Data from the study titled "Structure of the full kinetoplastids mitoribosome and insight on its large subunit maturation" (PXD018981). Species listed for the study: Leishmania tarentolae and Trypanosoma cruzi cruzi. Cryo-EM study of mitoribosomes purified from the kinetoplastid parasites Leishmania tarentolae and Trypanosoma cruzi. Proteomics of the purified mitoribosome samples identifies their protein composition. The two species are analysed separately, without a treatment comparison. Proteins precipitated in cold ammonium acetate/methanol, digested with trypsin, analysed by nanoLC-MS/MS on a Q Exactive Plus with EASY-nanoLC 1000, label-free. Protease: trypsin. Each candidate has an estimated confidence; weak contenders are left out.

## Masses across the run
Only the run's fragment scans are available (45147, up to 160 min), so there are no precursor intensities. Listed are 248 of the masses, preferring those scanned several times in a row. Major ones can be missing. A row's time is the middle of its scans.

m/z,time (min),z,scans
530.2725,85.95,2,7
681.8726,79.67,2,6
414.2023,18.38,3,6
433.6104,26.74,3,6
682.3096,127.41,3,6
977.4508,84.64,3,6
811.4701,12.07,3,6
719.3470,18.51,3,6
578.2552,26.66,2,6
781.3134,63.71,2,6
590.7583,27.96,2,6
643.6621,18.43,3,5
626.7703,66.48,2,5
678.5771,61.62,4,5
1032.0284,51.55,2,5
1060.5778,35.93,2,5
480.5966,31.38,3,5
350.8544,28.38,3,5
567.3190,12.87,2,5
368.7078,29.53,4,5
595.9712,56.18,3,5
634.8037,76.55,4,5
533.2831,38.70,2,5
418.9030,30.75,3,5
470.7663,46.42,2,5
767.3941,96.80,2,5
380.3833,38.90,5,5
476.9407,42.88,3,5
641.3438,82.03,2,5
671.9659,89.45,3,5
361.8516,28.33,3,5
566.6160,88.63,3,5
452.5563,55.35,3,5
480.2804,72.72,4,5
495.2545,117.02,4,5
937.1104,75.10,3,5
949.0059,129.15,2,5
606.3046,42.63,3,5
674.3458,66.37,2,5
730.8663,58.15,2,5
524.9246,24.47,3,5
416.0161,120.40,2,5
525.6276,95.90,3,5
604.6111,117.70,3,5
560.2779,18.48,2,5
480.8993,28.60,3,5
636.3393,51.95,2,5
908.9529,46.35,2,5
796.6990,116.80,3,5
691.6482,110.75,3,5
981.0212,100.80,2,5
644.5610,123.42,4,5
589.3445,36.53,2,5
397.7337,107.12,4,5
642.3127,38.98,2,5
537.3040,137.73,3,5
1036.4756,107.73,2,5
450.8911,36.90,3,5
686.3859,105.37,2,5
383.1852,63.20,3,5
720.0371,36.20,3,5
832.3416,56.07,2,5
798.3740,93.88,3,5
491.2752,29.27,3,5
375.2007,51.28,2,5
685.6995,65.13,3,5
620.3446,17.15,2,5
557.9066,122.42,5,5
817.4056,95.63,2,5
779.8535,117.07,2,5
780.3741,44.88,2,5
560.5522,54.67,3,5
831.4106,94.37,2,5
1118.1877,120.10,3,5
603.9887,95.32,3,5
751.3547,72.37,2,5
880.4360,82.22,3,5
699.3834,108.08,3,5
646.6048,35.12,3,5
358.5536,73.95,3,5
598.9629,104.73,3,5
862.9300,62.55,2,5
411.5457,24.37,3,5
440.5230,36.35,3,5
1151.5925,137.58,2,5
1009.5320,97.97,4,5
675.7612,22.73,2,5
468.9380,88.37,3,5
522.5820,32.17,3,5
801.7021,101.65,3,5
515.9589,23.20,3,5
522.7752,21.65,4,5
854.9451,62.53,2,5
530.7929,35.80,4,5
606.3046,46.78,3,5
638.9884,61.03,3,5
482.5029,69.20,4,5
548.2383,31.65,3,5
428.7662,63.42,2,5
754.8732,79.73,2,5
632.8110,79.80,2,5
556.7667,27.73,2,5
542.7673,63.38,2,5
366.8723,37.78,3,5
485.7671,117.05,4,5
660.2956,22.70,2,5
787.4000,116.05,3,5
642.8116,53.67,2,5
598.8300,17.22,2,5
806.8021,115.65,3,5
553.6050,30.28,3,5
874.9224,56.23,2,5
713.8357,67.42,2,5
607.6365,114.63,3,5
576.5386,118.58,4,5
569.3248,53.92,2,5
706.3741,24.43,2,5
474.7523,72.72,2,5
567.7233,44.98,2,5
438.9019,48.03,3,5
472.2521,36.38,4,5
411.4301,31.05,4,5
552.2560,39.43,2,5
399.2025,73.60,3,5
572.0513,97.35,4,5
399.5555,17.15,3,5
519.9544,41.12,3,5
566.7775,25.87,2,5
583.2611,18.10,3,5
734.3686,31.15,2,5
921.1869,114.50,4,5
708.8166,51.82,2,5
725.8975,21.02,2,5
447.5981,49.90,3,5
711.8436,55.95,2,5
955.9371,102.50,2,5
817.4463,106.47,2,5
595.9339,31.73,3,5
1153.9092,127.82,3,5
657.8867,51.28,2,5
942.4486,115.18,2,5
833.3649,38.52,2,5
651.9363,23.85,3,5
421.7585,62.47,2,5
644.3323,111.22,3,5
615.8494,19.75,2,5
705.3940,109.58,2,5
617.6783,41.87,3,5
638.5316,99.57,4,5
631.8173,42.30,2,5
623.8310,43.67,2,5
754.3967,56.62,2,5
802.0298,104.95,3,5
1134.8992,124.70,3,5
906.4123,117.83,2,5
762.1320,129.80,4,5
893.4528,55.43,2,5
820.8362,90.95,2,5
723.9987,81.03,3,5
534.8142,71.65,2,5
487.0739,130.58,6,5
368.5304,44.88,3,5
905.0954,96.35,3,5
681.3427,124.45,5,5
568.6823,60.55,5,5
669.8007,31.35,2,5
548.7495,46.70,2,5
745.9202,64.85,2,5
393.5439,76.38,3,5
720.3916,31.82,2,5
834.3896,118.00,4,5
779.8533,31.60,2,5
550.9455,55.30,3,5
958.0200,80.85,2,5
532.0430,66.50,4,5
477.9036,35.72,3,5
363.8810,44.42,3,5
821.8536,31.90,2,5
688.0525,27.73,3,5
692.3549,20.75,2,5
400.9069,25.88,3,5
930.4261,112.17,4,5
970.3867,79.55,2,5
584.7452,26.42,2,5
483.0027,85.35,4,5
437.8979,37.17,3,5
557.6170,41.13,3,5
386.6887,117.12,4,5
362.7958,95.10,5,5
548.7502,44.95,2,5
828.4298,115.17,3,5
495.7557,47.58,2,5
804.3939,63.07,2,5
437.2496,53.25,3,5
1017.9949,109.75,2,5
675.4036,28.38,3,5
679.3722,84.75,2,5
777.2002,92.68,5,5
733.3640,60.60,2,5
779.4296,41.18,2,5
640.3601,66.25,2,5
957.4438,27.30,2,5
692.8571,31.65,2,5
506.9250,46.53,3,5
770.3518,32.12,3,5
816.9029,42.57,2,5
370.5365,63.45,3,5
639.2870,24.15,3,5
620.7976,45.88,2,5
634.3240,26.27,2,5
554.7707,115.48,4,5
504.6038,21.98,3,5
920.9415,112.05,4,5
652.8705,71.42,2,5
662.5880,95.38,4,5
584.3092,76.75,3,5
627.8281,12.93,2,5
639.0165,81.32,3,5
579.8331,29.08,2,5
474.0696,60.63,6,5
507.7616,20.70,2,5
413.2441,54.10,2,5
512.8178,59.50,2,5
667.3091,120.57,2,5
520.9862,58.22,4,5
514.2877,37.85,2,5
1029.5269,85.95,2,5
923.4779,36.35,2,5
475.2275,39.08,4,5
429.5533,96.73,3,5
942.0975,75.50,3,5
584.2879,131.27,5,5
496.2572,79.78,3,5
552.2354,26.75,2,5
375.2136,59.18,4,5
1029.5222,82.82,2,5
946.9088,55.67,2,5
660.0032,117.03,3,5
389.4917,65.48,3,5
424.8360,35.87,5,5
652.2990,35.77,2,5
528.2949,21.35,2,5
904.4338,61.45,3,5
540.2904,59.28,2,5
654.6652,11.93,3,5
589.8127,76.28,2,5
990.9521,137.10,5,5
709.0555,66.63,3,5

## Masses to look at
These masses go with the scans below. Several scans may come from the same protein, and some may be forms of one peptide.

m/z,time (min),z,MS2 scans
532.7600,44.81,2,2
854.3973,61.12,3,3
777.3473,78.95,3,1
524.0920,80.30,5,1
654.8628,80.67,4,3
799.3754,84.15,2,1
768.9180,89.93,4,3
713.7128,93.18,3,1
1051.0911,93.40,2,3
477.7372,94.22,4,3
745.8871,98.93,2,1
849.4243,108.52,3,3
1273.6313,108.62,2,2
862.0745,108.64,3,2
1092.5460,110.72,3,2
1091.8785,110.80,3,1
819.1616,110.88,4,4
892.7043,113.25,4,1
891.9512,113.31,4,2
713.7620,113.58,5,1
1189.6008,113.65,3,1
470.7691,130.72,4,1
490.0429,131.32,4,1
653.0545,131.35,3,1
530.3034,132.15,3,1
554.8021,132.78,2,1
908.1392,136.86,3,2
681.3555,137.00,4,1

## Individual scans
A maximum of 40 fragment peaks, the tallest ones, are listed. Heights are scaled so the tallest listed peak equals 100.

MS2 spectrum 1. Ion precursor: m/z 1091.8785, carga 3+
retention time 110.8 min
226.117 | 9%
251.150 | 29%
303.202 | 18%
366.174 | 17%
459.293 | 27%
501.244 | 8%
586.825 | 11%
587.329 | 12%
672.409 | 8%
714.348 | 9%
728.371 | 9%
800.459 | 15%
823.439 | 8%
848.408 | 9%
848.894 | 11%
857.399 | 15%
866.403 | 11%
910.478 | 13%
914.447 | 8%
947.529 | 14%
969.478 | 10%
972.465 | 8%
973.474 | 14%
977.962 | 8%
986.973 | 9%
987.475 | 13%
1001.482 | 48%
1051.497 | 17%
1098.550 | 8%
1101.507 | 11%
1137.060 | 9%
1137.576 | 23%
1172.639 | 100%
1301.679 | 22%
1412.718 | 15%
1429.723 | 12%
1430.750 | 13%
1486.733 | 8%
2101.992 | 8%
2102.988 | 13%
Best hit: LHDFSKLC[Carbamidomethyl]PPSSSSSTLQEPQFQNVGVVGK
Certainty: highly likely
From: Uncharacterized protein (C3747_31g204, A0A2V2X3S7, Trypanosoma cruzi)
Ion assignments:
226.117  internal-PQ
251.150  b2
303.202  y3
366.174  b3
459.293  y5
501.244  b8++
586.825  y11++
587.329  y11++ M+1
672.409  y7
728.371  b6
800.459  y8
823.439  b7-H2O
857.399  b16-H2O++
866.403  b16++
947.529  y9
977.962  b18-H2O++
986.973  b18++
987.475  b18++ M+1
1001.482  b8
1051.497  b19++
1098.550  b9
1137.060  y22++
1172.639  y11
1301.679  y12
1412.718  y13-NH3
1429.723  y13
2101.992  b19
2102.988  b19 M+1

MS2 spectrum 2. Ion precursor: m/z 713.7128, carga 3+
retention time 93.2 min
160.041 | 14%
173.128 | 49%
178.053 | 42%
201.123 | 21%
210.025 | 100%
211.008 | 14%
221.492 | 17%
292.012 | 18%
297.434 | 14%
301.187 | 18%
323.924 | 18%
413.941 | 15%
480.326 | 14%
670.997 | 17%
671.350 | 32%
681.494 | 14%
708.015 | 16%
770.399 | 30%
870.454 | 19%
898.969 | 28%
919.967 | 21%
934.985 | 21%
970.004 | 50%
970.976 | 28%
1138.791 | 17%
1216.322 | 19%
Best hit: SIAAGSLPPEANVAAVRPVPGK and a calcium ion in place of two protons (+37.947 Da), position not fixed by the fragments
Certainty: about even
From: Uncharacterized protein (C3747_31g204, A0A2V2X3S7, Trypanosoma cruzi), if the peptide is right
Ion assignments:
173.128  a2
201.123  b2
301.187  y3
770.399  y15++
898.969  y18++
919.967  b19++
970.004  y20++

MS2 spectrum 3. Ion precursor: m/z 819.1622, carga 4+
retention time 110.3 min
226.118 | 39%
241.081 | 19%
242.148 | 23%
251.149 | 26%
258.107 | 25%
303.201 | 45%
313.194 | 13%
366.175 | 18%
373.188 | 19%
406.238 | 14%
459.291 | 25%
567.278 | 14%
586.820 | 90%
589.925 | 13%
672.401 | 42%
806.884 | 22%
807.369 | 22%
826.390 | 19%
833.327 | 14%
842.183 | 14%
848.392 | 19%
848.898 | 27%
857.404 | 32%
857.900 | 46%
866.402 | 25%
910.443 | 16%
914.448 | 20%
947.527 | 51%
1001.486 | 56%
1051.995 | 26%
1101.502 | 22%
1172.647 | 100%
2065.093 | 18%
The same neutral mass as scan 1, at another charge and at about the same time. Shared peaks include that scan's b8, b16++, y3, y5, y7, y9, y11 and y11++.
Best hit: LHDFSKLC[Carbamidomethyl]PPSSSSSTLQEPQFQNVGVVGK
Certainty: highly likely
From: Uncharacterized protein (C3747_31g204, A0A2V2X3S7, Trypanosoma cruzi)
Ion assignments:
226.118  internal-PQ
242.148  internal-LQ
251.149  b2
258.107  internal-QE
303.201  y3
366.175  b3
373.188  internal-PQF
459.291  y5
586.820  y11++
672.401  y7
807.369  b15-NH3++
857.404  b16-H2O++
857.900  b16-H2O++ M+1
866.402  b16++
947.527  y9
1001.486  b8
1172.647  y11

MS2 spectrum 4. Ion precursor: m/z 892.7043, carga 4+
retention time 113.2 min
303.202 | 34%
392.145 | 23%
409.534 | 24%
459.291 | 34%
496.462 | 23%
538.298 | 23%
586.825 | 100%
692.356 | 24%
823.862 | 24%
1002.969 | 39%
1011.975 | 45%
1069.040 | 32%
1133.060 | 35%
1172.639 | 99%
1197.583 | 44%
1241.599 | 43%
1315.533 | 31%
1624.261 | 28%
Best hit: YKLHDFSKLC[Carbamidomethyl]PPSSSSSTLQEPQFQNVGVVGK picked at isotope +3
Certainty: about even
From: Uncharacterized protein (C3747_31g204, A0A2V2X3S7, Trypanosoma cruzi), if the peptide is right
Ion assignments:
303.202  y3
459.291  y5
538.298  y10++
586.825  y11++
1002.969  b18-H2O++
1011.975  b18++
1172.639  y11

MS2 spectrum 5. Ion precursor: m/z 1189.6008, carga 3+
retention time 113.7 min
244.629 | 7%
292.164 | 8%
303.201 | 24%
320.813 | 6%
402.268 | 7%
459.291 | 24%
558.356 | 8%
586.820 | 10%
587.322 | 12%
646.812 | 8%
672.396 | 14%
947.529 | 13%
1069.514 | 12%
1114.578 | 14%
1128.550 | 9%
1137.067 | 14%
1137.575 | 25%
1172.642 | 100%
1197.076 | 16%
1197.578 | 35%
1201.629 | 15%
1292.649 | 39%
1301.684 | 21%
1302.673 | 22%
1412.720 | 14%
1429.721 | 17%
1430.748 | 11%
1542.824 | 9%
Best hit: YKLHDFSKLC[Carbamidomethyl]PPSSSSSTLQEPQFQNVGVVGK picked at isotope +2
Certainty: highly likely
From: Uncharacterized protein (C3747_31g204, A0A2V2X3S7, Trypanosoma cruzi)
Ion assignments:
292.164  b2
303.201  y3
402.268  y4
459.291  y5
558.356  y6
586.820  y11++
587.322  y11++ M+1
646.812  b10++
672.396  y7
947.529  y9
1114.578  b9-H2O
1128.550  y22-NH3++
1137.067  y22++
1137.575  y22++ M+1
1172.642  y11
1197.076  b21++
1197.578  b21++ M+1
1292.649  b10
1301.684  y12
1412.720  y13-NH3
1429.721  y13
1542.824  y14

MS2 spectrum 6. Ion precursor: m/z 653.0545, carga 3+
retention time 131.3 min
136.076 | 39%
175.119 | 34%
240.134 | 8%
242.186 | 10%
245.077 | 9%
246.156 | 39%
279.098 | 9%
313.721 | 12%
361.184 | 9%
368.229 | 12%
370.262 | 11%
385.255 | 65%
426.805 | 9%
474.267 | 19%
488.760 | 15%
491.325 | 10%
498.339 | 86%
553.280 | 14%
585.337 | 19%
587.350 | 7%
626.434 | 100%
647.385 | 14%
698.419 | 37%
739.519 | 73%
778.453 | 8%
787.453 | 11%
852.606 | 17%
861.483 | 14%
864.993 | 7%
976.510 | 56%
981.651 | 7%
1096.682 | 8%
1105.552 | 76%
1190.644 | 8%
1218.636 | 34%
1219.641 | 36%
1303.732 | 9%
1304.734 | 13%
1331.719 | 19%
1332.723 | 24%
Best hit: VLRSEIYDELLKLPLR
Certainty: almost certain
From: Uncharacterized protein (C3747_31g204, A0A2V2X3S7, Trypanosoma cruzi)
Ion assignments:
136.076  imm Y
175.119  y1
242.186  internal-LK
245.077  internal-DE
279.098  internal-YD
313.721  y5++
368.229  y3-NH3
370.262  y6++
385.255  y3
426.805  y7++
488.760  b8++
491.325  y8++
498.339  y4
553.280  b9++
585.337  b5
626.434  y5
647.385  prec-NH3+++
698.419  b6
739.519  y6
852.606  y7
861.483  b7
976.510  b8
981.651  y8
1096.682  y9
1105.552  b9
1190.644  a10
1218.636  b10
1219.641  b10 M+1
1303.732  a11
1304.734  a11 M+1
1331.719  b11
1332.723  b11 M+1

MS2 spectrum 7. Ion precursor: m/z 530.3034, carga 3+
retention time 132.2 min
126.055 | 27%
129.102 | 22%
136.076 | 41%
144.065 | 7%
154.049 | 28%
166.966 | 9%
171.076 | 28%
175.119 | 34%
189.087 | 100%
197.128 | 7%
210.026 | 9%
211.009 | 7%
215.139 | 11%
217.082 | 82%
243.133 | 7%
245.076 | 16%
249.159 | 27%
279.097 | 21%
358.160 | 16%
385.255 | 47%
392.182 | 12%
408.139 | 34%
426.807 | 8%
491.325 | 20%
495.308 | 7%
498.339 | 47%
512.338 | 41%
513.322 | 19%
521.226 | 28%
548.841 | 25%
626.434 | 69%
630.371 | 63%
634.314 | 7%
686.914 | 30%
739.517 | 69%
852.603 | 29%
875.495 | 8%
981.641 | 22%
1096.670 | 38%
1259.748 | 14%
Compared with scan 6, this peptide measures about 368.25 Da lighter. Recurring here: scan 6's y4, y5, y6, y7, y7++, y8, y8++ and y9. Moved by the same mass: scan 6's b5 to 217.082 (b2 here).
Best hit: SEIYDELLKLPLR
Certainty: almost certain
From: Uncharacterized protein (C3747_31g204, A0A2V2X3S7, Trypanosoma cruzi)
Ion assignments:
136.076  imm Y
175.119  y1
189.087  a2
215.139  internal-EI-CO
217.082  b2
243.133  internal-EI
245.076  internal-DE
279.097  internal-YD
358.160  internal-DEL
385.255  y3
392.182  internal-IYD
408.139  internal-YDE
426.807  y7++
491.325  y8++
498.339  y4
521.226  internal-EIYD
548.841  y9++
626.434  y5
630.371  y10++
686.914  y11++
739.517  y6
852.603  y7
981.641  y8
1096.670  y9

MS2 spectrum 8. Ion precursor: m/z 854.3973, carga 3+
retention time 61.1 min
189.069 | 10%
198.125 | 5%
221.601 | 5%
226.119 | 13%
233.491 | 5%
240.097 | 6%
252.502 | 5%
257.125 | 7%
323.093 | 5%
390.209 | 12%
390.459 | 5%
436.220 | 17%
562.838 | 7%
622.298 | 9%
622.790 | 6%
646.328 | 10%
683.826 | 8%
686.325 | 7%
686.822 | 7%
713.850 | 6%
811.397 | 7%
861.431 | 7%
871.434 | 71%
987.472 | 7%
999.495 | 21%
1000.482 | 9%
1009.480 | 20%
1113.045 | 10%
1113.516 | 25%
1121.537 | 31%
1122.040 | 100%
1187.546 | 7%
Best hit: GMMPQYDRQAQQQQPQQQSQR
Certainty: highly likely
From: Putative RNA-binding protein (C3747_268g33, A0A2V2VFZ3, Trypanosoma cruzi)
Ion assignments:
189.069  b2
198.125  internal-PQ-CO
226.119  internal-PQ
257.125  internal-QQ
390.209  y3
436.220  y7++
646.328  y5
683.826  y11-NH3++
861.431  y14-NH3++
871.434  y7
999.495  y8
1000.482  y16-NH3++
1121.537  y18++

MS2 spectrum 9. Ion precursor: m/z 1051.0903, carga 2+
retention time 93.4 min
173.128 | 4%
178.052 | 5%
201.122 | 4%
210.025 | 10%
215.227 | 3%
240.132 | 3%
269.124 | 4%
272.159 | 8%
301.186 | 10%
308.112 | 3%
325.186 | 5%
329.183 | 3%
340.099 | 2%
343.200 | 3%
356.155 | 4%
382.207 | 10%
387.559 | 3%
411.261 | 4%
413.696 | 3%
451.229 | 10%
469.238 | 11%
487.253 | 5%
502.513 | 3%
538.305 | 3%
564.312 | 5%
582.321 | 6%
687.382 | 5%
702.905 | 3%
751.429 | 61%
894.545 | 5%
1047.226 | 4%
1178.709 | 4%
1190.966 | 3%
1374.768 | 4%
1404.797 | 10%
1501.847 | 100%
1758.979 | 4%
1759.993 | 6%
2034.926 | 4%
Best hit: SIAAGSLPPEANVAAVRPVPGK
Certainty: highly likely
From: Uncharacterized protein (C3747_31g204, A0A2V2X3S7, Trypanosoma cruzi)
Ion assignments:
173.128  a2
201.122  b2
272.159  b3
301.186  y3
325.186  b4-H2O
329.183  internal-AGSL
343.200  b4
382.207  b5-H2O
469.238  b6-H2O
487.253  b6
582.321  b7-H2O
702.905  y14++
751.429  y15++
894.545  y9
1178.709  y12
1404.797  y14
1501.847  y15
1758.979  y18
1759.993  y18 M+1

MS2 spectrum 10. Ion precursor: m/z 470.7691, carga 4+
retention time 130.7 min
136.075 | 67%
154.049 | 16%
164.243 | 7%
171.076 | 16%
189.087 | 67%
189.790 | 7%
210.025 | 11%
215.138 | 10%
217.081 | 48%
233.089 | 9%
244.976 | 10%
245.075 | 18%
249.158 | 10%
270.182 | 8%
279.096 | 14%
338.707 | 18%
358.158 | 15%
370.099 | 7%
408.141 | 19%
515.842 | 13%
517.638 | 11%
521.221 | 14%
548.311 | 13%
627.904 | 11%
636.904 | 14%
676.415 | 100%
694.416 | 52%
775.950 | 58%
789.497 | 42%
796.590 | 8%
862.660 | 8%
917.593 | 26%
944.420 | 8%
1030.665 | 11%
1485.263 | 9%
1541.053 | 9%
Against scan 7, the neutral mass is about 291.16 Da heavier. Shared peaks include scan 7's b2. Shifted by that mass, divided by the ion's charge: scan 7's y3 to 676.415 (y5 here), y4 to 789.497 (y6 here), y5 to 917.593 (y7 here), y6 to 1030.665 (y8 here), y8++ to 636.904 (y10++ here).
Best hit: SEIYDELLKLPLRYK
Certainty: almost certain
From: Uncharacterized protein (C3747_31g204, A0A2V2X3S7, Trypanosoma cruzi)
Ion assignments:
136.075  imm Y
189.087  a2
217.081  b2
245.075  internal-DE
279.096  internal-YD
338.707  y5++
358.158  internal-DEL
408.141  internal-YDE
515.842  y8++
517.638  y12+++
521.221  internal-EIYD
627.904  y10-H2O++
636.904  y10++
676.415  y5
694.416  y11++
775.950  y12++
789.497  y6
917.593  y7
1030.665  y8

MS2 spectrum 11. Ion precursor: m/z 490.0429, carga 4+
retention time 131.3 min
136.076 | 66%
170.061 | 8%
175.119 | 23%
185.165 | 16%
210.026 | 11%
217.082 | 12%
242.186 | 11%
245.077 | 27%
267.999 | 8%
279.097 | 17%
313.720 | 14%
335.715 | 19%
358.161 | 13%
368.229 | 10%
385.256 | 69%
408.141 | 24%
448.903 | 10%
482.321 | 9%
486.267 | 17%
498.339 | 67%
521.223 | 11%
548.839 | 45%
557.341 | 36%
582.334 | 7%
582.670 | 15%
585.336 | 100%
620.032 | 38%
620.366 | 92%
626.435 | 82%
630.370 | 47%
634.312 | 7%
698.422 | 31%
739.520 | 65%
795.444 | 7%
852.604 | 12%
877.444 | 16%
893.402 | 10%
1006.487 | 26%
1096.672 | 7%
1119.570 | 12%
The same neutral mass as scan 6, in a different charge state and at about the same time. Recurring here: scan 6's y1, y3, y4, y5, y5++, y6, y7 and y9.
Best hit: VLRSEIYDELLKLPLR
Certainty: almost certain
From: Uncharacterized protein (C3747_31g204, A0A2V2X3S7, Trypanosoma cruzi)
Ion assignments:
136.076  imm Y
175.119  y1
185.165  a2
217.082  internal-SE
242.186  internal-LK
245.077  internal-DE
279.097  internal-YD
313.720  y5++
358.161  internal-DEL
368.229  y3-NH3
385.256  y3
408.141  internal-YDE
482.321  y8-H2O++
486.267  internal-LRSE
498.339  y4
521.223  internal-EIYD
548.839  y9++
557.341  a5
582.334  y14+++
582.670  y14+++ M+1
585.336  b5
620.032  y15+++
626.435  y5
630.370  y10++
698.422  b6
739.520  y6
852.604  y7
1096.672  y9

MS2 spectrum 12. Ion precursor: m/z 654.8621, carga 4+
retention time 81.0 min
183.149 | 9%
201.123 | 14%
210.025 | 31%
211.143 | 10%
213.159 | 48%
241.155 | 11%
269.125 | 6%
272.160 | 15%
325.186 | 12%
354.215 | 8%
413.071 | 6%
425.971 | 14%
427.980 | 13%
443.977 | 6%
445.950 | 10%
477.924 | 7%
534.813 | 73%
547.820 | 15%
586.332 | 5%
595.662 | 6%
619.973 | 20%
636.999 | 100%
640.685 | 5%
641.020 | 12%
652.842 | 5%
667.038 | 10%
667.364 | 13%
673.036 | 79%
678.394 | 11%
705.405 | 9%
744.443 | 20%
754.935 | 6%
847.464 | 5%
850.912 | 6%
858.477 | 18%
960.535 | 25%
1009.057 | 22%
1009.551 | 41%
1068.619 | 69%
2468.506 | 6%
Against scan 9, the neutral mass is about 515.25 Da heavier. Shared peaks include scan 9's b2 and b3. Moved by the same mass, divided by the ion's charge: scan 9's y14++ to 960.535 (y18++ here), y15++ to 1009.057 (y19++ here).
Best hit: SIAAGSLPPEANVAAVRPVPGKHYSK
Certainty: highly likely
From: Uncharacterized protein (C3747_31g204, A0A2V2X3S7, Trypanosoma cruzi)
Ion assignments:
201.123  b2
272.160  b3
325.186  b4-H2O
640.685  y18+++
641.020  y18+++ M+1
673.036  y19+++
705.405  y13++
754.935  y14++
847.464  y16++
960.535  y18++
1009.057  y19++
1009.551  y19++ M+1

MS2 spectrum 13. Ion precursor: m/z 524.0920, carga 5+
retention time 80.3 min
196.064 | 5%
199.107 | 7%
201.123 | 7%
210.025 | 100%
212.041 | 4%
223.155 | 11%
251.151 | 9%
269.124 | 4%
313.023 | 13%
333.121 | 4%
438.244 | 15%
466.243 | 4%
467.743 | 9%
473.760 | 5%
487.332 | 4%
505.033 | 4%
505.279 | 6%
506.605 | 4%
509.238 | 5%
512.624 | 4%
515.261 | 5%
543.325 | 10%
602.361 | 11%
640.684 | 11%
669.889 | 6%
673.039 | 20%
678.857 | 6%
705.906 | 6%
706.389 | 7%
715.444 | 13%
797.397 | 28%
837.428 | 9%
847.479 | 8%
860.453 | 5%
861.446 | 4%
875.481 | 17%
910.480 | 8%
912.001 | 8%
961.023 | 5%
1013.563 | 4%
The same neutral mass as scan 12, at another charge. The peaks in common include scan 12's b2, y16++, y18+++ and y19+++.
Best hit: SIAAGSLPPEANVAAVRPVPGKHYSK
Certainty: highly likely
From: Uncharacterized protein (C3747_31g204, A0A2V2X3S7, Trypanosoma cruzi)
Ion assignments:
199.107  y3++
201.123  b2
640.684  y18+++
669.889  y12++
673.039  y19+++
847.479  y16++
912.001  y17++

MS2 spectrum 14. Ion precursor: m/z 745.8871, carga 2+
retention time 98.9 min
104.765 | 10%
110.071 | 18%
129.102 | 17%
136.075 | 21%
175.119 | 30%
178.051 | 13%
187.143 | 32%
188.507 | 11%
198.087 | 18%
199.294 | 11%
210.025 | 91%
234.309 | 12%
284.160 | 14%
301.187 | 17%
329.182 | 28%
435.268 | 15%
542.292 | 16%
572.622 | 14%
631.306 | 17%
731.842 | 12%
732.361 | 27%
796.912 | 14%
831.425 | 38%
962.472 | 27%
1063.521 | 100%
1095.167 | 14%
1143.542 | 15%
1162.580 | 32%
Best hit: GSALVTMVTAEGAQR
Certainty: almost certain
From: Putative RNA-binding protein (C3747_268g33, A0A2V2VFZ3, Trypanosoma cruzi)
Ion assignments:
175.119  y1
198.087  b3-H2O
301.187  a4
329.182  b4
631.306  y6
732.361  y7
831.425  y8
962.472  y9
1063.521  y10
1162.580  y11

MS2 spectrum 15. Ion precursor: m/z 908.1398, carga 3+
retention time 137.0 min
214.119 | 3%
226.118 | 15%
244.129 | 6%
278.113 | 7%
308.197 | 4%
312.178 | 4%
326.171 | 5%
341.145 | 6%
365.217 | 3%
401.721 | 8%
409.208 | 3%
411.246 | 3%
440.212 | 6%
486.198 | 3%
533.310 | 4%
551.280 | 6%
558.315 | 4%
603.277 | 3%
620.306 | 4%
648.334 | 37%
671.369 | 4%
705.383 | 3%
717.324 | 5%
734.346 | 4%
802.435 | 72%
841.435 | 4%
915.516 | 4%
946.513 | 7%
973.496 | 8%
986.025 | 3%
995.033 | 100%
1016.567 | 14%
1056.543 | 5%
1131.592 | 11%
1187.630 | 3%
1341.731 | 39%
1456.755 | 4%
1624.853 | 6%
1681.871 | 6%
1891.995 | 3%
Best hit: GSVVNYNPPLGPADPLDTIPFFVHR
Certainty: almost certain
From: Uncharacterized protein (C3747_31g204, A0A2V2X3S7, Trypanosoma cruzi)
Ion assignments:
214.119  internal-VN
226.118  b3-H2O
244.129  b3
278.113  internal-NY
308.197  internal-PPL
312.178  y2
326.171  internal-DPL
341.145  internal-GPAD
365.217  internal-PPLG
401.721  y6++
411.246  y3
440.212  b5-NH3
533.310  internal-PPLGPA
551.280  internal-PLGPAD
558.315  y4
603.277  b6-NH3
620.306  b6
671.369  y11++
705.383  y5
717.324  b7-NH3
734.346  b7
802.435  y6
841.435  y15++
915.516  y7
946.513  y17++
986.025  y18-H2O++
995.033  y18++
1016.567  y8
1131.592  y9
1341.731  y11
1456.755  y12
1624.853  y14
1681.871  y15
1891.995  y17

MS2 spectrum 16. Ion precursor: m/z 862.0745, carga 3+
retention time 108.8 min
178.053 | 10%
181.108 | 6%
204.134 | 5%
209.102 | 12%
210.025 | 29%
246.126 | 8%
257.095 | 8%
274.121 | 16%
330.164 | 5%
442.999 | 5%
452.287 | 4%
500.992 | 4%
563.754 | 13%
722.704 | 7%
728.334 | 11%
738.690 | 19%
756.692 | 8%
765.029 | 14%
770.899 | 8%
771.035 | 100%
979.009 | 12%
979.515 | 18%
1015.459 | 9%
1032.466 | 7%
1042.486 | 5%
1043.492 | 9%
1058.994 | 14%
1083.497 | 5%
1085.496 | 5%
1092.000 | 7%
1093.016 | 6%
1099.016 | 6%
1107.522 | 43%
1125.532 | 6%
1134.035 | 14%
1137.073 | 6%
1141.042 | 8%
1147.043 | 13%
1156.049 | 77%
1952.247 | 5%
Best hit: LC[Carbamidomethyl]PPSSSSSTLQEPQFQNVGVVGK plus a calcium ion in place of two protons (+37.947 Da), site not determined
Certainty: about even
From: Uncharacterized protein (C3747_31g204, A0A2V2X3S7, Trypanosoma cruzi), if the peptide is right
Ion assignments:
204.134  y2
246.126  a2
274.121  b2
771.035  y22+++
1058.994  y20++
1099.016  y21-NH3++
1107.522  y21++
1147.043  y22-H2O++
1156.049  y22++

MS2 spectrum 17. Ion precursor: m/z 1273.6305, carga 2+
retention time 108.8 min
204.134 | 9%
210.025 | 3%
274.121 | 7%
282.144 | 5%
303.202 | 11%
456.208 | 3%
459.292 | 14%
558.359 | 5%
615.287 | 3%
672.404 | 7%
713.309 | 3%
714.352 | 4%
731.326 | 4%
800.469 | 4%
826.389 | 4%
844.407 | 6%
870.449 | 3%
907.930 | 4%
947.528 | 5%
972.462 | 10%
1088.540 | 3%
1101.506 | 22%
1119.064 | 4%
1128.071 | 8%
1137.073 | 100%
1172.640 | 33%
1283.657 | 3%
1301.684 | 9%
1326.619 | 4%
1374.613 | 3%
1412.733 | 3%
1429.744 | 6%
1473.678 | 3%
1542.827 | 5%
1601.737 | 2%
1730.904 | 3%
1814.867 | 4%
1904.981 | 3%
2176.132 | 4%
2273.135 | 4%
Relative to scan 1, this peptide measures about 727.37 Da lighter. The peaks in common include scan 1's y3, y5, y7, y9, y11, y12, y13 and y22++. Shifted by that mass: that scan's b8 to 274.121 (b2 here), b19 to 1374.613 (b13 here).
Best hit: LC[Carbamidomethyl]PPSSSSSTLQEPQFQNVGVVGK
Certainty: almost certain
From: Uncharacterized protein (C3747_31g204, A0A2V2X3S7, Trypanosoma cruzi)
Ion assignments:
204.134  y2
274.121  b2
282.144  internal-PPS
303.202  y3
456.208  internal-PPSSS
459.292  y5
558.359  y6
615.287  internal-PQFQN
672.404  y7
714.352  internal-PQFQNV
947.528  y9
1088.540  y21++
1128.071  y22-H2O++
1137.073  y22++
1172.640  y11
1301.684  y12
1374.613  b13
1429.744  y13
1542.827  y14
1730.904  y16
1904.981  y18
2273.135  y22

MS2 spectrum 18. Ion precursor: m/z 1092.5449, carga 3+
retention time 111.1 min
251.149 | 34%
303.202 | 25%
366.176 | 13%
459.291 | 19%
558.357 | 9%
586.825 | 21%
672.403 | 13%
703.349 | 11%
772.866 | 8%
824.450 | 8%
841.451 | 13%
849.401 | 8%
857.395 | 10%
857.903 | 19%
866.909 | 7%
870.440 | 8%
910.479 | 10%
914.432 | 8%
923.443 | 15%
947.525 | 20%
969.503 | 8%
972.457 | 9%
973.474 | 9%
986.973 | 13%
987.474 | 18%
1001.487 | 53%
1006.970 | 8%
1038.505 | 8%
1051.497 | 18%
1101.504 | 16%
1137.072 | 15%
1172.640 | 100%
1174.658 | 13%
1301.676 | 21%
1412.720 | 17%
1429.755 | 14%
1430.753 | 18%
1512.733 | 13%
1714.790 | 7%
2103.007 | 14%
Best hit: LHDFSKLC[Carbamidomethyl]PPSSSSSTLQEPQFQNVGVVGK picked at isotope +2
Certainty: highly likely
From: Uncharacterized protein (C3747_31g204, A0A2V2X3S7, Trypanosoma cruzi)
Ion assignments:
251.149  b2
303.202  y3
366.176  b3
459.291  y5
558.357  y6
586.825  y11++
672.403  y7
841.451  b7
857.395  b16-H2O++
857.903  b16-H2O++ M+1
914.432  b17-NH3++
947.525  y9
986.973  b18++
987.474  b18++ M+1
1001.487  b8
1051.497  b19++
1137.072  y22++
1172.640  y11
1301.676  y12
1412.720  y13-NH3
1429.755  y13
1430.753  y13 M+1
1714.790  b16-NH3

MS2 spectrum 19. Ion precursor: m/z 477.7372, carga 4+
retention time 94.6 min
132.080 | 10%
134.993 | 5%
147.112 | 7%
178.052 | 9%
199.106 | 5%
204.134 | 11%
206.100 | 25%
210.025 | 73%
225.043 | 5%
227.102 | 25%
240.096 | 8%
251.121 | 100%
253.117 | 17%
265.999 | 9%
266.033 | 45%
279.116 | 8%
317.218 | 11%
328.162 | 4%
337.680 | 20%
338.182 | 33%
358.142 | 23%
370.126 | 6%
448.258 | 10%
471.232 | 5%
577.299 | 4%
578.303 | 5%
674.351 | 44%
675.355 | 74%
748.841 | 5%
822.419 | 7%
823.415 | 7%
Best hit: unknown

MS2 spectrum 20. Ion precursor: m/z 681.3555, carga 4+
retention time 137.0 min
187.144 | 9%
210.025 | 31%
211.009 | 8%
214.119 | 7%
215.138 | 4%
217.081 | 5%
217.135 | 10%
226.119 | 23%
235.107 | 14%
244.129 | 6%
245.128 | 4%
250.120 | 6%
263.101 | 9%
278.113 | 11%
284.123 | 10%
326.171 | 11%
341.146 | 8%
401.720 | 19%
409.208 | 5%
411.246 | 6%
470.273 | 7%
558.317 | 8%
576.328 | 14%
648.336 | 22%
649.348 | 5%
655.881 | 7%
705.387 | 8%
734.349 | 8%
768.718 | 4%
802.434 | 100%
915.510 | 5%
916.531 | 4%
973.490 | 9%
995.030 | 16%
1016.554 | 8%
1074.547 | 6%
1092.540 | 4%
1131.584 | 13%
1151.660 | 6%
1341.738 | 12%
Same neutral mass as scan 15, in a different charge state and at about the same time. Recurring here: scan 15's y5, y6, y6++, y7, y8, y9, y11 and y18++.
Best hit: GSVVNYNPPLGPADPLDTIPFFVHR
Certainty: highly likely
From: Uncharacterized protein (C3747_31g204, A0A2V2X3S7, Trypanosoma cruzi)
Ion assignments:
187.144  internal-TI-CO
214.119  internal-VN
215.138  internal-TI
217.081  internal-DT
217.135  internal-PF-CO
226.119  b3-H2O
244.129  b3
245.128  internal-PF
250.120  internal-NY-CO
278.113  internal-NY
284.123  internal-PAD
326.171  internal-DPL
341.146  internal-GPAD
401.720  y6++
411.246  y3
558.317  y4
705.387  y5
734.349  b7
802.434  y6
915.510  y7
995.030  y18++
1016.554  y8
1131.584  y9
1341.738  y11

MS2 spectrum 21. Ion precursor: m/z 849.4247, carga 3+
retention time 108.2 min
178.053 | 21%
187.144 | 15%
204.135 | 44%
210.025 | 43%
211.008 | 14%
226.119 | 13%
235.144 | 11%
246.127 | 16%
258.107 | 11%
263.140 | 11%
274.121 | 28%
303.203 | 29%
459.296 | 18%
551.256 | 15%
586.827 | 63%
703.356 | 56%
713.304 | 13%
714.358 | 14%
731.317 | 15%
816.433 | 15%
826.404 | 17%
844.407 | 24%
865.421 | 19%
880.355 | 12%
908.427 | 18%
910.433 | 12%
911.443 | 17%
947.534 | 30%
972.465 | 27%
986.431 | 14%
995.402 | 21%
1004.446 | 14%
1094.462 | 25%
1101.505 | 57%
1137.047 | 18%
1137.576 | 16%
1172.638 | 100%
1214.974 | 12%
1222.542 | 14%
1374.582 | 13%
Same neutral mass as scan 17, at another charge. The peaks in common include scan 17's b2, y2, y3, y5, y9 and y11.
Best hit: LC[Carbamidomethyl]PPSSSSSTLQEPQFQNVGVVGK
Certainty: highly likely
From: Uncharacterized protein (C3747_31g204, A0A2V2X3S7, Trypanosoma cruzi)
Ion assignments:
204.135  y2
246.127  a2
274.121  b2
303.203  y3
459.296  y5
586.827  y11++
714.358  internal-PQFQNV
947.534  y9
986.431  b10-H2O
1004.446  b10
1172.638  y11

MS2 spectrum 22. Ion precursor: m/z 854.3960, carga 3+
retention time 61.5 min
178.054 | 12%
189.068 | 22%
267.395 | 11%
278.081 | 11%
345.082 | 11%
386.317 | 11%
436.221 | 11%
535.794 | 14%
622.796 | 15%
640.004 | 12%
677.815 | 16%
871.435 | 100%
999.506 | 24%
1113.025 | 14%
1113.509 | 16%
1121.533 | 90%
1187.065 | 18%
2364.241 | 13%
The same precursor as scan 8 and at about the same time. The peaks in common include that scan's b2, y7, y7++ and y18++.
Best hit: GMMPQYDRQAQQQQPQQQSQR
Certainty: about even
From: Putative RNA-binding protein (C3747_268g33, A0A2V2VFZ3, Trypanosoma cruzi), if the peptide is right
Ion assignments:
189.068  b2
436.221  y7++
871.435  y7
1113.025  y18-NH3++
1121.533  y18++
1187.065  y19++

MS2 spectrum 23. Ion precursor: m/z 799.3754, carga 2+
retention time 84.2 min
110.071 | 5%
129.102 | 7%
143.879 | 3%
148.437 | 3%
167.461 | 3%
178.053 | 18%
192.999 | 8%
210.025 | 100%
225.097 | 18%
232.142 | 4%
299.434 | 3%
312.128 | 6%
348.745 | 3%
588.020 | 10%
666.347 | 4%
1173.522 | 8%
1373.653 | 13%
Best hit: SHSIYVYNVGMDGR
Certainty: highly likely
From: Uncharacterized protein (C3747_31g204, A0A2V2X3S7, Trypanosoma cruzi)
Ion assignments:
110.071  imm H
225.097  b2
232.142  y2
312.128  b3
1173.522  y10
1373.653  y12

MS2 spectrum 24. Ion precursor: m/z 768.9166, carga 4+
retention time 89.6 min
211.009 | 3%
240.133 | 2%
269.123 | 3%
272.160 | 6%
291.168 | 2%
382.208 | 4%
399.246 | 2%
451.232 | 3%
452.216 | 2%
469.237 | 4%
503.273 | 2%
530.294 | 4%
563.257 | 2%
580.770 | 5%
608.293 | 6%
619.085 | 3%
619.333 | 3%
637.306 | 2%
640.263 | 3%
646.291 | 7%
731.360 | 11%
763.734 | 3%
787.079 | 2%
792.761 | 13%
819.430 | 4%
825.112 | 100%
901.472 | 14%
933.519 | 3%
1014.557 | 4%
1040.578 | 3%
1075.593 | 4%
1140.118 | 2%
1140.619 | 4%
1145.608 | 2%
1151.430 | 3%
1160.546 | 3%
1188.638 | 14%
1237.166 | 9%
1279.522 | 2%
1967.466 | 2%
Against scan 13, the neutral mass is about 456.21 Da heavier. Moved by the same mass, divided by the ion's charge: scan 13's y16++ to 1075.593 (y19++ here), y17++ to 1140.118 (y20++ here), y18+++ to 792.761 (y21+++ here), y19+++ to 825.112 (y22+++ here).
Best hit: SIAAGSLPPEANVAAVRPVPGKHYSKWNR
Certainty: about even
From: Uncharacterized protein (C3747_31g204, A0A2V2X3S7, Trypanosoma cruzi), if the peptide is right
Ion assignments:
272.160  b3
382.208  b5-H2O
469.237  b6-H2O
792.761  y21+++
825.112  y22+++
933.519  y16++
1075.593  y19++
1140.118  y20++
1140.619  y20++ M+1
1188.638  y21++
1237.166  y22++
Likely co-fragmented peptide: EKQRETMQEMLGINSPAASGK [z=3] - y3 291.168, y6 530.294, y10 901.472, y11 1014.557

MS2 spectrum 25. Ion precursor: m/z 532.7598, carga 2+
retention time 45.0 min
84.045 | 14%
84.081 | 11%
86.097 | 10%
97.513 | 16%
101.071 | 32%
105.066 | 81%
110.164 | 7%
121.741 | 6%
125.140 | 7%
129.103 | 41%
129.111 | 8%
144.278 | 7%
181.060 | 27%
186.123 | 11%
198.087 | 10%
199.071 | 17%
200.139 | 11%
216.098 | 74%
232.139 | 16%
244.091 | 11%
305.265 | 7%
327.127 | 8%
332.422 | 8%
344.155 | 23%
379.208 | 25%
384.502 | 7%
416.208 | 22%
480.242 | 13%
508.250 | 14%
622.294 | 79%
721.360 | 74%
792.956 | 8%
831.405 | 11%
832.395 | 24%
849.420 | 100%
Best hit: SQQVNEFGR
Certainty: almost certain
From: Putative RNA-binding protein (C3747_268g33, A0A2V2VFZ3, Trypanosoma cruzi)
Ion assignments:
84.045  imm E-H2O
101.071  imm Q
198.087  b2-H2O
199.071  b2-NH3
216.098  b2
232.139  y2
244.091  internal-NE
327.127  b3-NH3
344.155  b3
379.208  y3
416.208  y7-H2O++
480.242  y8-H2O++
508.250  y4
622.294  y5
721.360  y6
831.405  y7-H2O
832.395  y7-NH3
849.420  y7

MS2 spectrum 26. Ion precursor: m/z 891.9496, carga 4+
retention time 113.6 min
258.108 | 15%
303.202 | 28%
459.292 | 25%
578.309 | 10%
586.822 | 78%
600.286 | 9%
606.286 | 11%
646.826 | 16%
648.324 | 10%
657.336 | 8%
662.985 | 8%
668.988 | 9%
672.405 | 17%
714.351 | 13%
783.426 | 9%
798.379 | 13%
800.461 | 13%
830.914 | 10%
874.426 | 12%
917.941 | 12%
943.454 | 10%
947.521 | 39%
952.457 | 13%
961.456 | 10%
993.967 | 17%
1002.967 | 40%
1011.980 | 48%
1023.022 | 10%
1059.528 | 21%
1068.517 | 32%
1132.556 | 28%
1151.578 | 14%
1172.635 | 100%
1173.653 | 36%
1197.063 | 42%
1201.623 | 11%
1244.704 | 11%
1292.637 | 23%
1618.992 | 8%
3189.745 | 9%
Relative to scan 3, the neutral mass is about 291.15 Da heavier. Shared peaks include that scan's y3, y5, y7, y9, y11 and y11++. Moved by the same mass, divided by the ion's charge: that scan's b3 to 657.336 (b5 here), b8 to 1292.637 (b10 here), b16++ to 1011.980 (b18++ here).
Best hit: YKLHDFSKLC[Carbamidomethyl]PPSSSSSTLQEPQFQNVGVVGK
Certainty: highly likely
From: Uncharacterized protein (C3747_31g204, A0A2V2X3S7, Trypanosoma cruzi)
Ion assignments:
258.108  internal-QE
303.202  y3
459.292  y5
578.309  y11-NH3++
586.822  y11++
646.826  b10++
657.336  b5
672.405  y7
714.351  internal-PQFQNV
783.426  y8-NH3
798.379  b21+++
800.461  y8
830.914  b14++
874.426  b15++
917.941  b16++
947.521  y9
952.457  b17-H2O++
961.456  b17++
1002.967  b18-H2O++
1011.980  b18++
1059.528  b19-H2O++
1068.517  b19++
1132.556  b20++
1172.635  y11
1197.063  b21++
1292.637  b10

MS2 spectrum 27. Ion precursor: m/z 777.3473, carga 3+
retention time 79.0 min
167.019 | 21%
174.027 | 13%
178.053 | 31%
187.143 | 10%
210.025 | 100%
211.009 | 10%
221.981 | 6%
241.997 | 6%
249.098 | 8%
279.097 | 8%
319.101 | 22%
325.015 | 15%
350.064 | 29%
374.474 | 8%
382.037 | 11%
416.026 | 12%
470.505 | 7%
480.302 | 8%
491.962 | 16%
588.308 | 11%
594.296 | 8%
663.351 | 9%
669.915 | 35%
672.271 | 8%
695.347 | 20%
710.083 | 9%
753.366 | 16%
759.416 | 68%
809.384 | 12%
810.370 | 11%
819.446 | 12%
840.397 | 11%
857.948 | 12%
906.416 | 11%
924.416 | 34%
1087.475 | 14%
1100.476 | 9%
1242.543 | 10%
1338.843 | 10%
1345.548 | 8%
Best hit: FRGYTGASSGGSNYNN[Deamidated]TTNFGR picked at isotope +1
Certainty: about even
Other possibilities: FRGYTGASSGGSNYN[Deamidated]NTTNFGR picked at isotope +1, less likely
From: Putative RNA-binding protein (C3747_268g33, A0A2V2VFZ3, Trypanosoma cruzi)
Ion assignments, assuming the first:
594.296  y5
695.347  y6
753.366  b7
810.370  y7
840.397  b8
924.416  y8
1087.475  y9
1242.543  b13

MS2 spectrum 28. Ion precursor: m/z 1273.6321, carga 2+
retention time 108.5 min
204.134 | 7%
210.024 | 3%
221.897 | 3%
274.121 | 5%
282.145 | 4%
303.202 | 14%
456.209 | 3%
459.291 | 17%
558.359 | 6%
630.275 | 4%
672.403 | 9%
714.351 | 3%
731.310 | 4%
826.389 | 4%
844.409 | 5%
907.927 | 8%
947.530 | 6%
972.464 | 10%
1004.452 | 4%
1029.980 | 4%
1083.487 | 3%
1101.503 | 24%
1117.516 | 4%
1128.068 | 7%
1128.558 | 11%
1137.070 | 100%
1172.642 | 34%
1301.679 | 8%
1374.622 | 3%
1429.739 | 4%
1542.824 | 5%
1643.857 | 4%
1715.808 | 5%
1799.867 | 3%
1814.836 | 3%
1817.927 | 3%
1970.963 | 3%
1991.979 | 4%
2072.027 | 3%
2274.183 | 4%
The same neutral mass as scan 21, at another charge and at about the same time. Recurring here: scan 21's b2, y2, y3, y5, y9 and y11.
Best hit: LC[Carbamidomethyl]PPSSSSSTLQEPQFQNVGVVGK
Certainty: almost certain
From: Uncharacterized protein (C3747_31g204, A0A2V2X3S7, Trypanosoma cruzi)
Ion assignments:
204.134  y2
274.121  b2
282.145  internal-PPS
303.202  y3
456.209  internal-PPSSS
459.291  y5
558.359  y6
672.403  y7
714.351  internal-PQFQNV
947.530  y9
1117.516  b11
1128.068  y22-H2O++
1128.558  y22-NH3++
1137.070  y22++
1172.642  y11
1301.679  y12
1374.622  b13
1429.739  y13
1542.824  y14
1643.857  y15
1817.927  y17

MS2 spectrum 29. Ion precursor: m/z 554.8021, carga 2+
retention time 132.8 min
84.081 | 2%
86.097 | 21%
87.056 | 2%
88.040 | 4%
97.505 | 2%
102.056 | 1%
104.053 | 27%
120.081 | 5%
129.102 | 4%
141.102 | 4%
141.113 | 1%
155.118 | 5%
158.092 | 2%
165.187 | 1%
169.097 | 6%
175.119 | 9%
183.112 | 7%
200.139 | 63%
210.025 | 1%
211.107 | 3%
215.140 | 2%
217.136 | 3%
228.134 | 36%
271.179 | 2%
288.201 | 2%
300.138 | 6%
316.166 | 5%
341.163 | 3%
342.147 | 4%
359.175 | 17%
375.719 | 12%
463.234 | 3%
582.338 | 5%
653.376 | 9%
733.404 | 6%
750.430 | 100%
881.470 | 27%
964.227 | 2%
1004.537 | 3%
Best hit: NLMPAFFLR
Certainty: almost certain
From: Uncharacterized protein (C3747_31g204, A0A2V2X3S7, Trypanosoma cruzi)
Ion assignments:
86.097  imm L/I
87.056  a1
104.053  imm M
120.081  imm F
141.102  internal-PA-CO
158.092  y1-NH3
169.097  internal-PA
175.119  y1
200.139  a2
211.107  b2-NH3
228.134  b2
271.179  y2-NH3
288.201  y2
300.138  internal-MPA
316.166  internal-PAF
341.163  b3-H2O
342.147  b3-NH3
359.175  b3
375.719  y6++
463.234  internal-PAFF
582.338  y4
653.376  y5
733.404  y6-NH3
750.430  y6
881.470  y7

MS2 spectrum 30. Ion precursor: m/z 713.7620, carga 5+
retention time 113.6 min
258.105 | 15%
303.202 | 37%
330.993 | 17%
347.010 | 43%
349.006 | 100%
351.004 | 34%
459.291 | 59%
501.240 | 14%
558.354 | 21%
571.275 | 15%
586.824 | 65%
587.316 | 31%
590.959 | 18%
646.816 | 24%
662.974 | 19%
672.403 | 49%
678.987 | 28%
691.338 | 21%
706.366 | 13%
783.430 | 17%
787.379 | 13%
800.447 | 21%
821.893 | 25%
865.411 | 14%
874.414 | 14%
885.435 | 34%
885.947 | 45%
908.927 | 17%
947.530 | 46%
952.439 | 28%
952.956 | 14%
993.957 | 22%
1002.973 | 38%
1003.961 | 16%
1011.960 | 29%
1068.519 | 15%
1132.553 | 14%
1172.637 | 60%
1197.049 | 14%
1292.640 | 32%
The same neutral mass as scan 26, at another charge and at about the same time. The peaks in common include scan 26's b20++, y3, y5, y7, y8, y9, y11 and y11++.
Best hit: YKLHDFSKLC[Carbamidomethyl]PPSSSSSTLQEPQFQNVGVVGK
Certainty: highly likely
From: Uncharacterized protein (C3747_31g204, A0A2V2X3S7, Trypanosoma cruzi)
Ion assignments:
258.105  internal-QE
303.202  y3
459.291  y5
501.240  internal-PQFQ
558.354  y6
586.824  y11++
646.816  b10++
672.403  y7
706.366  y13-H2O++
783.430  y8-NH3
787.379  b6-NH3
800.447  y8
821.893  b14-H2O++
865.411  b15-H2O++
874.414  b15++
908.927  b16-H2O++
947.530  y9
952.439  b17-H2O++
952.956  b17-NH3++
1002.973  b18-H2O++
1068.519  b19++
1132.553  b20++
1172.637  y11
1292.640  b10

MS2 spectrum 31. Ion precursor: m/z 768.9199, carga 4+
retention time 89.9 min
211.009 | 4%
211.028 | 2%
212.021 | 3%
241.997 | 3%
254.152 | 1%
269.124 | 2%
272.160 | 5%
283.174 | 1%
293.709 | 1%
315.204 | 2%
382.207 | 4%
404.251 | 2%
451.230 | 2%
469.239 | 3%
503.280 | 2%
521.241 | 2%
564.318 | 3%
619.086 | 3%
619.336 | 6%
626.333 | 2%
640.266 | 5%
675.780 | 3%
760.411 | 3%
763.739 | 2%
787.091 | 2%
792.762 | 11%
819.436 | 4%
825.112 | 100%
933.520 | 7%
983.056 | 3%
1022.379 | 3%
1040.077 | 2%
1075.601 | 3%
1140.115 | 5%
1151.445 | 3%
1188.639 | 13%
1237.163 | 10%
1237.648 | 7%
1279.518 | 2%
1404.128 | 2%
Compared with scan 13, this peptide measures about 456.23 Da heavier. Shifted by that mass, divided by the ion's charge: scan 13's y16++ to 1075.601 (y19++ here), y17++ to 1140.115 (y20++ here), y18+++ to 792.762 (y21+++ here), y19+++ to 825.112 (y22+++ here).
Best hit: SIAAGSLPPEANVAAVRPVPGKHYSKWNR
Certainty: highly likely
From: Uncharacterized protein (C3747_31g204, A0A2V2X3S7, Trypanosoma cruzi)
Ion assignments:
254.152  b3-H2O
272.160  b3
382.207  b5-H2O
469.239  b6-H2O
760.411  y20+++
792.762  y21+++
825.112  y22+++
933.520  y16++
983.056  y17++
1040.077  y18++
1075.601  y19++
1140.115  y20++
1188.639  y21++
1237.163  y22++

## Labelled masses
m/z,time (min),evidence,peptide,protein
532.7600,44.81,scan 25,SQQVNEFGR,Putative RNA-binding protein (A0A2V2VFZ3)
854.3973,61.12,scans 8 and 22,GMMPQYDRQAQQQQPQQQSQR,Putative RNA-binding protein (A0A2V2VFZ3)
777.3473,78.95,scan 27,FRGYTGASSGGSNYNN[Deamidated]TTNFGR picked at isotope +1 (uncertain),Putative RNA-binding protein (A0A2V2VFZ3)
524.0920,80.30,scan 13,SIAAGSLPPEANVAAVRPVPGKHYSK,Uncharacterized protein (A0A2V2X3S7)
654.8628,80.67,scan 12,SIAAGSLPPEANVAAVRPVPGKHYSK,Uncharacterized protein (A0A2V2X3S7)
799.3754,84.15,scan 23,SHSIYVYNVGMDGR,Uncharacterized protein (A0A2V2X3S7)
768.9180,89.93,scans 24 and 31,SIAAGSLPPEANVAAVRPVPGKHYSKWNR,Uncharacterized protein (A0A2V2X3S7)
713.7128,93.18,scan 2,"SIAAGSLPPEANVAAVRPVPGK, carrying a calcium ion in place of two protons (+37.947 Da) at an undetermined site (only a guess)","Uncharacterized protein (A0A2V2X3S7), if the peptide is right"
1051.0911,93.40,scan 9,SIAAGSLPPEANVAAVRPVPGK,Uncharacterized protein (A0A2V2X3S7)
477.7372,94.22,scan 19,unknown,-
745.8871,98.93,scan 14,GSALVTMVTAEGAQR,Putative RNA-binding protein (A0A2V2VFZ3)
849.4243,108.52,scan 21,LC[Carbamidomethyl]PPSSSSSTLQEPQFQNVGVVGK,Uncharacterized protein (A0A2V2X3S7)
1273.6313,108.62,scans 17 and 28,LC[Carbamidomethyl]PPSSSSSTLQEPQFQNVGVVGK,Uncharacterized protein (A0A2V2X3S7)
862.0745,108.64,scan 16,LC[Carbamidomethyl]PPSSSSSTLQEPQFQNVGVVGK with a calcium ion in place of two protons (+37.947 Da) (unlocalised) (only a guess),"Uncharacterized protein (A0A2V2X3S7), if the peptide is right"
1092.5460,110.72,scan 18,LHDFSKLC[Carbamidomethyl]PPSSSSSTLQEPQFQNVGVVGK picked at isotope +2,Uncharacterized protein (A0A2V2X3S7)
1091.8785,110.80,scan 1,LHDFSKLC[Carbamidomethyl]PPSSSSSTLQEPQFQNVGVVGK,Uncharacterized protein (A0A2V2X3S7)
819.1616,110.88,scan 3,LHDFSKLC[Carbamidomethyl]PPSSSSSTLQEPQFQNVGVVGK,Uncharacterized protein (A0A2V2X3S7)
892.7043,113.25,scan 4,YKLHDFSKLC[Carbamidomethyl]PPSSSSSTLQEPQFQNVGVVGK picked at isotope +3 (uncertain),"Uncharacterized protein (A0A2V2X3S7), if the peptide is right"
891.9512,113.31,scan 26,YKLHDFSKLC[Carbamidomethyl]PPSSSSSTLQEPQFQNVGVVGK,Uncharacterized protein (A0A2V2X3S7)
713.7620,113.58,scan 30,YKLHDFSKLC[Carbamidomethyl]PPSSSSSTLQEPQFQNVGVVGK,Uncharacterized protein (A0A2V2X3S7)
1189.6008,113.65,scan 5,YKLHDFSKLC[Carbamidomethyl]PPSSSSSTLQEPQFQNVGVVGK picked at isotope +2,Uncharacterized protein (A0A2V2X3S7)
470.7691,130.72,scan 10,SEIYDELLKLPLRYK,Uncharacterized protein (A0A2V2X3S7)
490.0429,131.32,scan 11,VLRSEIYDELLKLPLR,Uncharacterized protein (A0A2V2X3S7)
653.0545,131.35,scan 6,VLRSEIYDELLKLPLR,Uncharacterized protein (A0A2V2X3S7)
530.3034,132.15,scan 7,SEIYDELLKLPLR,Uncharacterized protein (A0A2V2X3S7)
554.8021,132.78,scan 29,NLMPAFFLR,Uncharacterized protein (A0A2V2X3S7)
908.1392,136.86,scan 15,GSVVNYNPPLGPADPLDTIPFFVHR,Uncharacterized protein (A0A2V2X3S7)
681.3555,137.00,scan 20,GSVVNYNPPLGPADPLDTIPFFVHR,Uncharacterized protein (A0A2V2X3S7)

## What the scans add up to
- Scans 1, 3, 5, 6, 7, 9, 10, 11, 12, 13, 15, 17, 18, 20, 21, 23, 26, 28, 29, 30 and 31: 12 peptides of Uncharacterized protein (C3747_31g204, A0A2V2X3S7, Trypanosoma cruzi). These scans cover residues 44-145, 162-170 and 198-211 of its 223 residues. Scans 2, 4, 16 and 24 may belong here too.
- Scans 8, 14, 25 and 27: 4 peptides of Putative RNA-binding protein (C3747_268g33, A0A2V2VFZ3, Trypanosoma cruzi). These scans cover residues 67-81, 113-155 and 188-196 of its 276 residues. Scan 22 may belong here too.